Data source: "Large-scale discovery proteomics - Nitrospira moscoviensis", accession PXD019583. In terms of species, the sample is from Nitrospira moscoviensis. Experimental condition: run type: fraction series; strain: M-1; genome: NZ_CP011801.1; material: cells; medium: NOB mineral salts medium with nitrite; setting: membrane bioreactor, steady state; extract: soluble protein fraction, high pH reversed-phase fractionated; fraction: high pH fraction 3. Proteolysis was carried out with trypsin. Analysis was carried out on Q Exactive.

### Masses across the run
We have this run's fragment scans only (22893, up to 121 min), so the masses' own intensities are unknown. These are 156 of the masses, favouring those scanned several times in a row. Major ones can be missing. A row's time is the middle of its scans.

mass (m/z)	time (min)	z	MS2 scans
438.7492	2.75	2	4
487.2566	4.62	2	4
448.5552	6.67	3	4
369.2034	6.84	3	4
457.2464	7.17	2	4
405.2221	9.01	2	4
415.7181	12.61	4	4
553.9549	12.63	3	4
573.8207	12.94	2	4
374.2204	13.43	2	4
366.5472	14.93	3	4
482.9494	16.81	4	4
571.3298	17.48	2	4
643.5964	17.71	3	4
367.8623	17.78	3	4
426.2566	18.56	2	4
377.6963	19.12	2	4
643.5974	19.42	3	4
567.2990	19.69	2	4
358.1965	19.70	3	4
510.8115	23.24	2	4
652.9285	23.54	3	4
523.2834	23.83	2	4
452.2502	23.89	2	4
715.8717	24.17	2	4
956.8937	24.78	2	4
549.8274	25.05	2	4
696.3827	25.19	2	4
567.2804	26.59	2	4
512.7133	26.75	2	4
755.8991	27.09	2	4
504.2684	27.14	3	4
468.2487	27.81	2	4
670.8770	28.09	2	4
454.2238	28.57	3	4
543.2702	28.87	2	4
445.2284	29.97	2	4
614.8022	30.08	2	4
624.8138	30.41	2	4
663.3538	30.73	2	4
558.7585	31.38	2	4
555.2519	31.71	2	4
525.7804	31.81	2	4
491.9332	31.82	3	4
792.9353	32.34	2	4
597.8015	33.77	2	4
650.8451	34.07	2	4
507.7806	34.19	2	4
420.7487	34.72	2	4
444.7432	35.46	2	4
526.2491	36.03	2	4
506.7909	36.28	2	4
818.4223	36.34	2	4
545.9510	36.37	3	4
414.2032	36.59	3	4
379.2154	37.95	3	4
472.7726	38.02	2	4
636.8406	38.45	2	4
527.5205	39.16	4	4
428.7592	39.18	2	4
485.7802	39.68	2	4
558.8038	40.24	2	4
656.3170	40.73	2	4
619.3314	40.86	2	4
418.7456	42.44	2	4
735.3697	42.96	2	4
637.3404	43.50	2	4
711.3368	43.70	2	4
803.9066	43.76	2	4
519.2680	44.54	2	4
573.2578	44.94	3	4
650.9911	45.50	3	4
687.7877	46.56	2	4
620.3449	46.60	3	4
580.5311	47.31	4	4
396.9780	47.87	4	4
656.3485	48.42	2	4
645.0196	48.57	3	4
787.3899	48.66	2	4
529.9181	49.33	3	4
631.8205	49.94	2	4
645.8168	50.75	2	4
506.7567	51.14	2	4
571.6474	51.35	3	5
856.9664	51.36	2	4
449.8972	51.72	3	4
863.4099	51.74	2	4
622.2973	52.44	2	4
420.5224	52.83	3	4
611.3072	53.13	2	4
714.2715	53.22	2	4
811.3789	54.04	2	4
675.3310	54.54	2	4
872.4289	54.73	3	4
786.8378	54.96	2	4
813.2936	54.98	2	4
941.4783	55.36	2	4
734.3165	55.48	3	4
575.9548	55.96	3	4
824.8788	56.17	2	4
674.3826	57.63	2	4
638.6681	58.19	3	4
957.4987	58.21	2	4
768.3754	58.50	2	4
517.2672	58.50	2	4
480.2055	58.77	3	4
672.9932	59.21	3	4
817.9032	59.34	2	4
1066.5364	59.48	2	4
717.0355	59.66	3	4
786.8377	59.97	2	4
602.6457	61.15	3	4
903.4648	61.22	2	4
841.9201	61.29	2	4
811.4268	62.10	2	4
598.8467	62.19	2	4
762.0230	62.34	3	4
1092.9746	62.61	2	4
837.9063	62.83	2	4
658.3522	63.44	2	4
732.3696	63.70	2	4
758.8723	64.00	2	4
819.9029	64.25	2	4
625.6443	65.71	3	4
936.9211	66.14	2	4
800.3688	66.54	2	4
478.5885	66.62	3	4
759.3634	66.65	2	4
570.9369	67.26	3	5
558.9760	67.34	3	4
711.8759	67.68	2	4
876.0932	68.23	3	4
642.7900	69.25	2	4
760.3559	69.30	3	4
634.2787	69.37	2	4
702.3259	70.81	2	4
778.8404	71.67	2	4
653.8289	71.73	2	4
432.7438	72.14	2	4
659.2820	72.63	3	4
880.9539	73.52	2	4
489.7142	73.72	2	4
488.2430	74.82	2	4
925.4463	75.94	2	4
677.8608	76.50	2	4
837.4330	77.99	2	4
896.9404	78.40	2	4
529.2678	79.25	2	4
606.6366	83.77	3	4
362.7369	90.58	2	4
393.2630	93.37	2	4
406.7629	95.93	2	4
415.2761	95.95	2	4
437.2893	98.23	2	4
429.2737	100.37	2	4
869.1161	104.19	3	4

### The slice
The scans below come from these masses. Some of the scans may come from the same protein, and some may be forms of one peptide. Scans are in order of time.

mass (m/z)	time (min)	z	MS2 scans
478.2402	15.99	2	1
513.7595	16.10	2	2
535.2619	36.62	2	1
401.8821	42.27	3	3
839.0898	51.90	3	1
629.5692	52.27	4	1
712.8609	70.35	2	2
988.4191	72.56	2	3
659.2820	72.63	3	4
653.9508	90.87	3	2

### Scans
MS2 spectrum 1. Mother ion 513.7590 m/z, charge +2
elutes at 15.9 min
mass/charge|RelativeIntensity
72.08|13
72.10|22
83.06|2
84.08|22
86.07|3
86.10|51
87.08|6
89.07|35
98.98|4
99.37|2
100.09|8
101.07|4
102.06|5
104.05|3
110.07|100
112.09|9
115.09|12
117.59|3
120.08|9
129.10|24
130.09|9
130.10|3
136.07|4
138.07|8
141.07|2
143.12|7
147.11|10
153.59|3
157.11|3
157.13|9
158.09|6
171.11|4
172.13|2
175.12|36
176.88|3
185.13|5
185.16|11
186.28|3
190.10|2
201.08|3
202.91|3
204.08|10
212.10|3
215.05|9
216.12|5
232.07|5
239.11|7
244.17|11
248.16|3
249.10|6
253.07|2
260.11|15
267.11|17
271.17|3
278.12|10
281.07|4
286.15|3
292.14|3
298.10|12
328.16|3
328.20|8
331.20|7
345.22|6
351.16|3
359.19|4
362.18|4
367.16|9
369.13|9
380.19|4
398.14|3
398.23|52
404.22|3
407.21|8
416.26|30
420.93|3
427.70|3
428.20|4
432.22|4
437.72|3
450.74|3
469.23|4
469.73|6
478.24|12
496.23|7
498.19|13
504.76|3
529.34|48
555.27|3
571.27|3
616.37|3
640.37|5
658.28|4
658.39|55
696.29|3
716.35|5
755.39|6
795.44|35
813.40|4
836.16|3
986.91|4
Best hit: AC(+57.02)HEIAGLR
Reliability: high
Other possibilities: none found
Source protein: DUF3209 domain-containing protein (NITMOv2_1591, A0A0K2GAP3)
Marked peaks:
m/z 110.07: Imm-H
m/z 658.39: y6
m/z 398.23: y7^2
m/z 86.10: Imm-L/I
m/z 529.34: y5
m/z 175.12: y1
m/z 795.44: y7
m/z 416.26: y4
m/z 267.11: int. HE
m/z 298.10: int. C(+57.02)H
m/z 478.24: y8^2
m/z 204.08: a2
m/z 157.13: int. IA-CO
m/z 369.13: b3
m/z 112.09: Imm-R-NH3
m/z 328.20: y3-NH3
m/z 239.11: int. HE-CO
m/z 143.12: int. GL-CO
m/z 345.22: y3
m/z 249.10: int. HE-H2O
m/z 469.73: y8-NH3^2
m/z 158.09: y1-NH3
m/z 102.06: Imm-E
m/z 232.07: b2
m/z 185.13: int. IA
m/z 380.19: int. HEI
m/z 171.11: int. GL
m/z 362.18: int. HEI-H2O
m/z 271.17: y2-NH3
m/z 157.11: y1-H2O

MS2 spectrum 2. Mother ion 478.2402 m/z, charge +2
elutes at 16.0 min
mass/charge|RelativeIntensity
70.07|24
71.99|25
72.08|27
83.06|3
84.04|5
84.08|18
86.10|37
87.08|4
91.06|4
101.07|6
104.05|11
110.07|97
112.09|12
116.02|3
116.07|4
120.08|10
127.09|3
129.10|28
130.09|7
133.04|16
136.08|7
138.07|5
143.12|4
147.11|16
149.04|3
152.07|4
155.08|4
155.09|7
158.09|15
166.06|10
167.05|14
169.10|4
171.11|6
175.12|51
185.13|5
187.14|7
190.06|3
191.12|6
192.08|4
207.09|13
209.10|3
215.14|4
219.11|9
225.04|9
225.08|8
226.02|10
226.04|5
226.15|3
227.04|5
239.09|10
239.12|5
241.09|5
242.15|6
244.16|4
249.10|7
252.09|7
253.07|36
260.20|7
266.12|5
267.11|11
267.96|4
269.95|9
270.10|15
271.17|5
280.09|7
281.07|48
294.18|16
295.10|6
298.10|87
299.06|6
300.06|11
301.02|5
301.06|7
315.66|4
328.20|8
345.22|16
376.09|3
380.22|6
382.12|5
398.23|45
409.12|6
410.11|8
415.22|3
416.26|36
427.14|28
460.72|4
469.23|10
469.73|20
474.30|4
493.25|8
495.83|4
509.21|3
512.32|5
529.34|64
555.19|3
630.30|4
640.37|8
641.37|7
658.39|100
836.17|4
Relative to scan 1, this peptide measures about 71.04 Da lighter. The peaks in common include scan 1's y1, y3, y4, y5, y6 and y7^2. Moved by the same mass: that scan's b3 to 298.10 (b2 here).
Best hit: C(+57.02)HEIAGLR
Reliability: high
Other possibilities: none found
Source protein: DUF3209 domain-containing protein (NITMOv2_1591, A0A0K2GAP3)
Marked peaks:
m/z 658.39: y6
m/z 110.07: Imm-H
m/z 298.10: b2
m/z 529.34: y5
m/z 175.12: y1
m/z 398.23: y7^2
m/z 86.10: Imm-L/I
m/z 416.26: y4
m/z 427.14: b3
m/z 469.73: prec-NH3^2
m/z 133.04: a1
m/z 345.22: y3
m/z 270.10: a2
m/z 158.09: y1-NH3
m/z 112.09: Imm-R-NH3
m/z 267.11: int. HE
m/z 469.23: prec-H2O^2
m/z 640.37: y6-H2O
m/z 328.20: y3-NH3
m/z 280.09: b2-H2O
m/z 249.10: int. HE-H2O
m/z 242.15: int. IAG
m/z 171.11: int. GL
m/z 409.12: b3-H2O
m/z 84.04: Imm-E-H2O
m/z 271.17: y2-NH3
m/z 239.12: int. HE-CO
m/z 512.32: y5-NH3
m/z 185.13: int. IA
m/z 143.12: int. GL-CO

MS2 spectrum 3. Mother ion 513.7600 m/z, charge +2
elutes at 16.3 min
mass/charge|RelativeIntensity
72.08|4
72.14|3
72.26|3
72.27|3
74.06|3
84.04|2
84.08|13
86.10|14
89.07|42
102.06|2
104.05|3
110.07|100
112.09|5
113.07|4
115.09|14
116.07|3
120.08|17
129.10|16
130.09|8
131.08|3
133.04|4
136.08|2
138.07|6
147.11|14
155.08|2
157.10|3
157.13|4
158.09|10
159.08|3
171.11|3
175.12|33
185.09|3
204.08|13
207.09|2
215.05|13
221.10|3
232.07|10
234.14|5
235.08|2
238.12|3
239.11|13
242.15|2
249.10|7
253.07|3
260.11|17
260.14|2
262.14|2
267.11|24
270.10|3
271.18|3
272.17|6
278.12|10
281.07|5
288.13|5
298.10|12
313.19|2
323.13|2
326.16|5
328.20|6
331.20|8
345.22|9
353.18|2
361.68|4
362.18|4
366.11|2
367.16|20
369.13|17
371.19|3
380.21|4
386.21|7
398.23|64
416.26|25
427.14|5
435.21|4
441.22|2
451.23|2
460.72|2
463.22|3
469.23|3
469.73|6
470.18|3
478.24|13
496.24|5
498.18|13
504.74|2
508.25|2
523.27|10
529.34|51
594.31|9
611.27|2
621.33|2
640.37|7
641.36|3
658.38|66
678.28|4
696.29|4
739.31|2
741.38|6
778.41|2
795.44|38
The same precursor as scan 1 and at about the same time. Recurring here: that scan's y1, y3, y4, y5, y6, y7, y7^2 and y8^2.
Best hit: AC(+57.02)HEIAGLR
Reliability: high
Other possibilities: none found
Source protein: DUF3209 domain-containing protein (NITMOv2_1591, A0A0K2GAP3)
Marked peaks:
m/z 110.07: Imm-H
m/z 658.38: y6
m/z 398.23: y7^2
m/z 529.34: y5
m/z 795.44: y7
m/z 175.12: y1
m/z 416.26: y4
m/z 267.11: int. HE
m/z 369.13: b3
m/z 86.10: Imm-L/I
m/z 204.08: a2
m/z 478.24: y8^2
m/z 239.11: int. HE-CO
m/z 298.10: int. C(+57.02)H
m/z 158.09: y1-NH3
m/z 232.07: b2
m/z 345.22: y3
m/z 249.10: int. HE-H2O
m/z 640.37: y6-H2O
m/z 469.73: y8-NH3^2
m/z 328.20: y3-NH3
m/z 427.14: int. C(+57.02)HE
m/z 112.09: Imm-R-NH3
m/z 133.04: Imm-C(cam)
m/z 171.11: int. GL
m/z 371.19: int. EIAG
m/z 271.18: y2-NH3
m/z 469.23: y8-H2O^2
m/z 641.36: y6-NH3
m/z 270.10: int. C(+57.02)H-CO
m/z 102.06: Imm-E
m/z 242.15: int. IAG
m/z 451.23: int. HEIA
m/z 778.41: y7-NH3
m/z 84.04: Imm-E-H2O

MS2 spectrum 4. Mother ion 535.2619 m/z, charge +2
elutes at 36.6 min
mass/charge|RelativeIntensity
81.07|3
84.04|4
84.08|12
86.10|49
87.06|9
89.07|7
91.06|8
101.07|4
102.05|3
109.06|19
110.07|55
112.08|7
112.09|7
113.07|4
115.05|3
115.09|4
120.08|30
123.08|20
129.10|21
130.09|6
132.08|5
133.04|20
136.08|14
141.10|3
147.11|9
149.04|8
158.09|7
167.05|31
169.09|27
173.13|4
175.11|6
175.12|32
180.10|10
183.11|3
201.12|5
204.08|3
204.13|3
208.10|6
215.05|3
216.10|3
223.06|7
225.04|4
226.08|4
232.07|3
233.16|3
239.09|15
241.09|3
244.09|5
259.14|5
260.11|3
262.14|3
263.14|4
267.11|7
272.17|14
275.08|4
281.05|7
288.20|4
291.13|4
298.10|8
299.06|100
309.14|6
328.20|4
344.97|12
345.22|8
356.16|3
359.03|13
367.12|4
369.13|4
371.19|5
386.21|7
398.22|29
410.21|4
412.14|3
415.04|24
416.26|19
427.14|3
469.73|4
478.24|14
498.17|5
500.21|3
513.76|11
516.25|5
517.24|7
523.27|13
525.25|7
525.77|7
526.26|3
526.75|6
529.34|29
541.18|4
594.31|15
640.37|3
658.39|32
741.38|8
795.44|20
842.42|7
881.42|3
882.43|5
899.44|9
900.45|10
Relative to scan 3, this peptide measures about 43.00 Da heavier. Shared peaks include scan 3's y1, y3, y4, y5, y6, y7, y7^2 and y8^2. Moved by the same mass: that scan's b2 to 275.08, b3 to 412.14.
Best hit: (+43.01)-AC(+57.02)HEIAGLR
Reliability: fairly high
Other possibilities: none found
Source protein: DUF3209 domain-containing protein (NITMOv2_1591, A0A0K2GAP3)
Marked peaks:
m/z 110.07: Imm-H
m/z 86.10: Imm-L/I
m/z 175.12: y1
m/z 658.39: y6
m/z 398.22: y7^2
m/z 529.34: y5
m/z 133.04: Imm-C(cam)
m/z 795.44: y7
m/z 416.26: y4
m/z 478.24: y8^2
m/z 87.06: a1
m/z 345.22: y3
m/z 158.09: y1-NH3
m/z 112.09: Imm-R-NH3
m/z 526.75: prec-NH3^2
m/z 371.19: int. EIAG
m/z 288.20: y2
m/z 275.08: b2
m/z 328.20: y3-NH3
m/z 541.18: b4
m/z 469.73: y8-NH3^2
m/z 84.04: Imm-E-H2O
m/z 115.05: b1
m/z 102.05: Imm-E
m/z 526.26: prec-H2O^2
m/z 427.14: int. C(+57.02)HE
m/z 640.37: y6-H2O
m/z 412.14: b3

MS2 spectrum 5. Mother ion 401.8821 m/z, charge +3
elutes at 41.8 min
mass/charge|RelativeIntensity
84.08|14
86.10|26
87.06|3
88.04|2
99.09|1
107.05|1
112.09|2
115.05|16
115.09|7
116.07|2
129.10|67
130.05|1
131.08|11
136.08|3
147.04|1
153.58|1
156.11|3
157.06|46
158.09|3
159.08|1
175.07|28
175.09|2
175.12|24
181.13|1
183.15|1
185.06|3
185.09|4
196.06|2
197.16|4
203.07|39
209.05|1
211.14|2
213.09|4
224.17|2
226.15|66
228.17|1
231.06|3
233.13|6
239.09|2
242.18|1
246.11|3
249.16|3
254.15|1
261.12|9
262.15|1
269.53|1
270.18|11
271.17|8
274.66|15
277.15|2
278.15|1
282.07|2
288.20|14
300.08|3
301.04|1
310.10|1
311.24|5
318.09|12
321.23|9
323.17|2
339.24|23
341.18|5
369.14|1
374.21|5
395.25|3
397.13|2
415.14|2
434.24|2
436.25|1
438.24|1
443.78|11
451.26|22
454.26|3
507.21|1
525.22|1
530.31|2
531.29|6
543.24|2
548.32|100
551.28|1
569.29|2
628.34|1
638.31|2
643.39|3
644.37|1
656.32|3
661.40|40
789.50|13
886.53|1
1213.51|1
Best hit: SDDPKLPYLR
Reliability: high
Other possibilities: none found
Source protein: DUF3209 domain-containing protein (NITMOv2_1591, A0A0K2GAP3)
Marked peaks:
m/z 548.32: y4
m/z 226.15: int. PK
m/z 661.40: y5
m/z 203.07: b2
m/z 175.07: a2
m/z 86.10: Imm-L/I
m/z 175.12: y1
m/z 339.24: int. PKL
m/z 451.26: y3
m/z 274.66: y4^2
m/z 288.20: y2
m/z 84.08: Imm-K-NH3
m/z 789.50: y6
m/z 318.09: b3
m/z 443.78: y7^2
m/z 261.12: int. PY
m/z 271.17: y2-NH3
m/z 531.29: y4-NH3
m/z 233.13: int. PY-CO
m/z 374.21: int. LPY
m/z 341.18: int. DPK
m/z 213.09: int. DP
m/z 185.09: int. DP-CO
m/z 136.08: Imm-Y
m/z 300.08: b3-H2O
m/z 656.32: b6
m/z 185.06: b2-H2O
m/z 395.25: y6^2
m/z 231.06: int. DD
m/z 158.09: y1-NH3
m/z 454.26: int. DPKL
m/z 249.16: int. YL-CO
m/z 434.24: y3-NH3
m/z 397.13: b4-H2O
m/z 638.31: b6-H2O
m/z 543.24: b5
m/z 88.04: Imm-D
m/z 211.14: int. LP
m/z 112.09: Imm-R-NH3
m/z 415.14: b4
m/z 277.15: int. YL
m/z 530.31: y4-H2O
m/z 242.18: int. KL
m/z 644.37: y5-NH3
m/z 183.15: int. LP-CO
m/z 525.22: b5-H2O

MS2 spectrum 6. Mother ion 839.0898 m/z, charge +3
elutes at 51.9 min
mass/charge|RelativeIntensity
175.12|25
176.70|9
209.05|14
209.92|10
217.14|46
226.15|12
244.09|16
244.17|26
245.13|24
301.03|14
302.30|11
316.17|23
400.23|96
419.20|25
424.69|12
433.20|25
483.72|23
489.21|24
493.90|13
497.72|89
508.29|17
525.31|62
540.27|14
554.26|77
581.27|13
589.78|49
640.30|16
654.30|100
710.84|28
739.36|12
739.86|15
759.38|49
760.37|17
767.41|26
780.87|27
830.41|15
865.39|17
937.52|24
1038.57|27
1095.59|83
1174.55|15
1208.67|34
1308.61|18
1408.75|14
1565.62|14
Best hit: NEAERQHELAELGTVANQPGPVR
Reliability: high
Other possibilities: none found
Source protein: DUF3209 domain-containing protein (NITMOv2_1591, A0A0K2GAP3)
Marked peaks:
m/z 654.30: b11^2
m/z 497.72: b8^2
m/z 1095.59: y11
m/z 554.26: b9^2
m/z 525.31: y5
m/z 589.78: b10^2
m/z 1208.67: y12
m/z 710.84: b12^2
m/z 1038.57: y10
m/z 780.87: b14-H2O^2
m/z 767.41: y7
m/z 433.20: b7^2
m/z 175.12: y1
m/z 489.21: b8-NH3^2
m/z 937.52: y9
m/z 508.29: y5-NH3
m/z 865.39: b7
m/z 244.09: b2
m/z 830.41: b15-H2O^2
m/z 1408.75: y14
m/z 581.27: b10-NH3^2
m/z 739.36: b13^2
m/z 424.69: b7-NH3^2

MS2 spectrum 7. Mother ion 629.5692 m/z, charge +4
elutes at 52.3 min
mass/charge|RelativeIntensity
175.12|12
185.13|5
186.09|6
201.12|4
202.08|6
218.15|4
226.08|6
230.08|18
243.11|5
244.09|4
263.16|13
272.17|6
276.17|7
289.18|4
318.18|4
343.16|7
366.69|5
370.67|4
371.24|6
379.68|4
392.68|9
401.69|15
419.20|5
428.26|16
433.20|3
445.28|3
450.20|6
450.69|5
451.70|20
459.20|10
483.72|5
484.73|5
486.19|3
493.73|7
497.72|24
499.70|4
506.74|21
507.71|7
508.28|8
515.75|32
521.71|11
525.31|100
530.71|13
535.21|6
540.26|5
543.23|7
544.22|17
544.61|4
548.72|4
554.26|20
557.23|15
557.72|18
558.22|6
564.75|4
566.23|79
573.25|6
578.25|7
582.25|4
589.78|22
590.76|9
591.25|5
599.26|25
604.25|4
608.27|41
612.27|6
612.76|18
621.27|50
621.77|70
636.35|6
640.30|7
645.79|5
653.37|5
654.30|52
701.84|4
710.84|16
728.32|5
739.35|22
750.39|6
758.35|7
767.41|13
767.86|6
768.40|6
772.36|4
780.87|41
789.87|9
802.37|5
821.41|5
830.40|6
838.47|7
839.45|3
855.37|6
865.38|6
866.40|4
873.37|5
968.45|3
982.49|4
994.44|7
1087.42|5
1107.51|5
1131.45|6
Same neutral mass as scan 6, in a different charge state and at about the same time. The peaks in common include that scan's b9^2, b10^2, b11^2, b12^2, b13^2, y1, y5 and y7.
Best hit: NEAERQHELAELGTVANQPGPVR
Reliability: high
Other possibilities: none found
Source protein: DUF3209 domain-containing protein (NITMOv2_1591, A0A0K2GAP3)
Marked peaks:
m/z 525.31: y5
m/z 654.30: b11^2
m/z 780.87: b14-H2O^2
m/z 497.72: b8^2
m/z 739.35: b13^2
m/z 589.78: b10^2
m/z 554.26: b9^2
m/z 710.84: b12^2
m/z 428.26: y4
m/z 263.16: y5^2
m/z 767.41: y7
m/z 175.12: y1
m/z 789.87: b14^2
m/z 508.28: y5-NH3
m/z 994.44: b8
m/z 371.24: y3
m/z 830.40: b15-H2O^2
m/z 636.35: y6-NH3
m/z 226.08: b2-H2O
m/z 865.38: b7
m/z 750.39: y7-NH3
m/z 821.41: y8-NH3
m/z 645.79: b11-NH3^2
m/z 1107.51: b9
m/z 653.37: y6
m/z 728.32: b6
m/z 244.09: b2
m/z 701.84: b12-H2O^2
m/z 433.20: b7^2

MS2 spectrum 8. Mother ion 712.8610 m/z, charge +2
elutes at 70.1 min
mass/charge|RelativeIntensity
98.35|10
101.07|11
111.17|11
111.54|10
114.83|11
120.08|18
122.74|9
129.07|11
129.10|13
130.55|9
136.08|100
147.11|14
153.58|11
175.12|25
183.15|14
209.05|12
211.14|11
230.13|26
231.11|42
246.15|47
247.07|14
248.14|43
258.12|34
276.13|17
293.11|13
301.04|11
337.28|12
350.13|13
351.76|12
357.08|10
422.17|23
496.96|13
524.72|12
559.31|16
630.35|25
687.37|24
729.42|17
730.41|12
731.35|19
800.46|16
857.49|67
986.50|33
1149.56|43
Best hit: QFYEGAVAALEAR
Reliability: high
Other possibilities: none found
Source protein: DUF3209 domain-containing protein (NITMOv2_1591, A0A0K2GAP3)
Marked peaks:
m/z 136.08: Imm-Y
m/z 857.49: y9
m/z 246.15: y2
m/z 1149.56: y11
m/z 248.14: a2
m/z 258.12: b2-H2O
m/z 986.50: y10
m/z 175.12: y1
m/z 630.35: y6
m/z 422.17: b3-NH3
m/z 120.08: Imm-F
m/z 276.13: b2
m/z 729.42: y7
m/z 559.31: y5
m/z 800.46: y8
m/z 293.11: int. YE
m/z 350.13: int. YEG
m/z 101.07: a1
m/z 129.07: int. GA

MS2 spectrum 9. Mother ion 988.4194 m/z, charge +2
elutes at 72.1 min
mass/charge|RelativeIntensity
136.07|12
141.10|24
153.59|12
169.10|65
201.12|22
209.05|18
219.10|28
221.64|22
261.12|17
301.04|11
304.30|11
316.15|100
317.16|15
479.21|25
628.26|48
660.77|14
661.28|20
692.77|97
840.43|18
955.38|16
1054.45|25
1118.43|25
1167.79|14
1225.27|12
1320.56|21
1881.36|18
Best hit: DLDEM(+15.99)HDFVHEIYPAE
Reliability: fairly high
Other possibilities: none found
Source protein: DUF3209 domain-containing protein (NITMOv2_1591, A0A0K2GAP3)
Marked peaks:
m/z 316.15: y3
m/z 692.77: b11^2
m/z 169.10: int. PA
m/z 628.26: b10^2
m/z 219.10: y2
m/z 1118.43: b9
m/z 479.21: y4
m/z 141.10: int. PA-CO
m/z 201.12: a2
m/z 261.12: int. YP
m/z 955.38: b8-CH4SO
m/z 136.07: Imm-Y

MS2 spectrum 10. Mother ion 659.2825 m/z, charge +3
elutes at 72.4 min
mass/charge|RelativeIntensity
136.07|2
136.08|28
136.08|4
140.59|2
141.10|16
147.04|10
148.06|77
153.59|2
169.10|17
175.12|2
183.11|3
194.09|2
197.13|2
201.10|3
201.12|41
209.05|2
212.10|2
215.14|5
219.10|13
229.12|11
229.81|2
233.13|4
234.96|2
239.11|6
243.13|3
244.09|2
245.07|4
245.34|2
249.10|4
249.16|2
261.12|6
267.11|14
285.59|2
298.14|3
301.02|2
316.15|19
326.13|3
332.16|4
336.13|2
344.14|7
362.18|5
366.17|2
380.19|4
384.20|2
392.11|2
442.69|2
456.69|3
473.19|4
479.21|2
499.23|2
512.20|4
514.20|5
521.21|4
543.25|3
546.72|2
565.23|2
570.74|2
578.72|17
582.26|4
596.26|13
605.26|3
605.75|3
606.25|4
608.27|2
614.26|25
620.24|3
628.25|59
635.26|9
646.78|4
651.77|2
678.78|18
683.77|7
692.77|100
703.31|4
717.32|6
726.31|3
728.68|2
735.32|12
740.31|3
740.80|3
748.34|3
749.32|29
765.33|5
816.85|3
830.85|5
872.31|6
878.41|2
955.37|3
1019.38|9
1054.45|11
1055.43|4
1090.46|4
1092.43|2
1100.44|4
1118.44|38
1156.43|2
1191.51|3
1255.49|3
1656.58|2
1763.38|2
The same neutral mass as scan 9, at another charge and at about the same time. Recurring here: scan 9's b9, b10^2, b11^2, y2, y3 and y4.
Best hit: DLDEM(+15.99)HDFVHEIYPAE
Reliability: high
Other possibilities: none found
Source protein: DUF3209 domain-containing protein (NITMOv2_1591, A0A0K2GAP3)
Marked peaks:
m/z 692.77: b11^2
m/z 148.06: y1
m/z 628.25: b10^2
m/z 201.12: a2
m/z 1118.44: b9
m/z 749.32: b12^2
m/z 136.08: Imm-Y
m/z 316.15: y3
m/z 169.10: int. PA
m/z 141.10: int. PA-CO
m/z 267.11: int. HE
m/z 219.10: y2
m/z 1054.45: b9-CH4SO
m/z 229.12: b2
m/z 1019.38: b8
m/z 344.14: b3
m/z 683.77: b11-H2O^2
m/z 872.31: b7
m/z 261.12: int. YP
m/z 239.11: int. HE-CO
m/z 215.14: int. EI-CO
m/z 830.85: b13^2
m/z 362.18: int. HEI-H2O
m/z 332.16: int. YPA
m/z 233.13: int. YP-CO
m/z 249.10: int. HE-H2O
m/z 380.19: int. HEI
m/z 473.19: b4
m/z 245.07: int. DE
m/z 1100.44: b9-H2O
m/z 816.85: y13^2
m/z 1255.49: b10
m/z 955.37: b8-CH4SO
m/z 243.13: int. EI
m/z 740.31: b12-H2O^2
m/z 326.13: b3-H2O
m/z 298.14: y3-H2O
m/z 499.23: int. HDFV
m/z 366.17: int. VHE
m/z 479.21: y4
m/z 392.11: int. DEM(+15.99)
m/z 384.20: int. FVH

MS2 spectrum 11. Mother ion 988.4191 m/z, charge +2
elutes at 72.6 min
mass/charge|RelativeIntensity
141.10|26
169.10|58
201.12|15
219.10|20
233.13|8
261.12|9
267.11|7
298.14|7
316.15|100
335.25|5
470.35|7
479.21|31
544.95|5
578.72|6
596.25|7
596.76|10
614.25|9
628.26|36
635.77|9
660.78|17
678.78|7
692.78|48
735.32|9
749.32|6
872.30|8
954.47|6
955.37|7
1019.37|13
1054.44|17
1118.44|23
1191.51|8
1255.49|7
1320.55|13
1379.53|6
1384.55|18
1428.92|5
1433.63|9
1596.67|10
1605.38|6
The same precursor as scan 9 and at about the same time. The peaks in common include that scan's b9, b10^2, b11^2, y2, y3 and y4.
Best hit: DLDEM(+15.99)HDFVHEIYPAE
Reliability: high
Other possibilities: none found
Source protein: DUF3209 domain-containing protein (NITMOv2_1591, A0A0K2GAP3)
Marked peaks:
m/z 316.15: y3
m/z 169.10: int. PA
m/z 692.78: b11^2
m/z 628.26: b10^2
m/z 479.21: y4
m/z 141.10: int. PA-CO
m/z 1118.44: b9
m/z 219.10: y2
m/z 1384.55: b11
m/z 1054.44: b9-CH4SO
m/z 201.12: a2
m/z 1019.37: b8
m/z 1320.55: b11-CH4SO
m/z 1433.63: b12-CH4SO
m/z 261.12: int. YP
m/z 233.13: int. YP-CO
m/z 872.30: b7
m/z 1191.51: b10-CH4SO
m/z 1255.49: b10
m/z 955.37: b8-CH4SO
m/z 298.14: y3-H2O
m/z 267.11: int. HE
m/z 749.32: b12^2

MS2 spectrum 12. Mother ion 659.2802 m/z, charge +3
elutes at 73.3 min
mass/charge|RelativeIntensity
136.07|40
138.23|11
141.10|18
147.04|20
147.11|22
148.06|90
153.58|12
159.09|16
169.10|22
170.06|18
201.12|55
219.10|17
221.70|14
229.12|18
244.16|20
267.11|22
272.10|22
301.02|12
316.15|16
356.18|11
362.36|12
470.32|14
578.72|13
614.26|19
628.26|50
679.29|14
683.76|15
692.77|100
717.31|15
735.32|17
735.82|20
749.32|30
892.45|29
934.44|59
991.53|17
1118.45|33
The same neutral mass as scan 11, in a different charge state. Recurring here: scan 11's b9, b10^2, b11^2, b12^2, y2 and y3.
Best hit: DLDEM(+15.99)HDFVHEIYPAE
Reliability: high
Other possibilities: none found
Source protein: DUF3209 domain-containing protein (NITMOv2_1591, A0A0K2GAP3)
Marked peaks:
m/z 692.77: b11^2
m/z 148.06: y1
m/z 201.12: a2
m/z 628.26: b10^2
m/z 136.07: Imm-Y
m/z 1118.45: b9
m/z 749.32: b12^2
m/z 267.11: int. HE
m/z 169.10: int. PA
m/z 229.12: b2
m/z 141.10: int. PA-CO
m/z 219.10: y2
m/z 316.15: y3

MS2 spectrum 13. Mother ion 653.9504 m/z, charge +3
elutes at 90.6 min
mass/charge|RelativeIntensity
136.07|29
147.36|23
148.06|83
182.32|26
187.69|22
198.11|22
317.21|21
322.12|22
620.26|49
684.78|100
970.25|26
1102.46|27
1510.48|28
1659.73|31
Relative to scan 12, the neutral mass is about 15.99 Da lighter. Recurring here: scan 12's y1. Moved by the same mass, divided by the ion's charge: that scan's b9 to 1102.46, b10^2 to 620.26, b11^2 to 684.78.
Best hit: DLDEMHDFVHEIYPAE
Reliability: fairly high
Other possibilities: none found
Source protein: DUF3209 domain-containing protein (NITMOv2_1591, A0A0K2GAP3)
Marked peaks:
m/z 684.78: b11^2
m/z 148.06: y1
m/z 620.26: b10^2
m/z 136.07: Imm-Y
m/z 1102.46: b9

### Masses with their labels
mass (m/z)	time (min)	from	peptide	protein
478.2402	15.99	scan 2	C(+57.02)HEIAGLR	DUF3209 domain-containing protein (A0A0K2GAP3)
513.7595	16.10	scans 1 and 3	AC(+57.02)HEIAGLR	DUF3209 domain-containing protein (A0A0K2GAP3)
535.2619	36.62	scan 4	(+43.01)-AC(+57.02)HEIAGLR	DUF3209 domain-containing protein (A0A0K2GAP3)
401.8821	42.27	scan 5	SDDPKLPYLR	DUF3209 domain-containing protein (A0A0K2GAP3)
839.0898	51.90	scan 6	NEAERQHELAELGTVANQPGPVR	DUF3209 domain-containing protein (A0A0K2GAP3)
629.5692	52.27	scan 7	NEAERQHELAELGTVANQPGPVR	DUF3209 domain-containing protein (A0A0K2GAP3)
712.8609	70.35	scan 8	QFYEGAVAALEAR	DUF3209 domain-containing protein (A0A0K2GAP3)
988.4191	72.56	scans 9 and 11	DLDEM(+15.99)HDFVHEIYPAE	DUF3209 domain-containing protein (A0A0K2GAP3)
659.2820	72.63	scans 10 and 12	DLDEM(+15.99)HDFVHEIYPAE	DUF3209 domain-containing protein (A0A0K2GAP3)
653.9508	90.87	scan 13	DLDEMHDFVHEIYPAE	DUF3209 domain-containing protein (A0A0K2GAP3)

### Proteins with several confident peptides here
- Scans 1, 2, 3, 4, 5, 6, 7, 8, 9, 10, 11, 12 and 13: 6 peptides of DUF3209 domain-containing protein (NITMOv2_1591, A0A0K2GAP3). These scans cover residues 2-10, 21-43, 56-68, 74-83 and 109-124 of its 124 residues.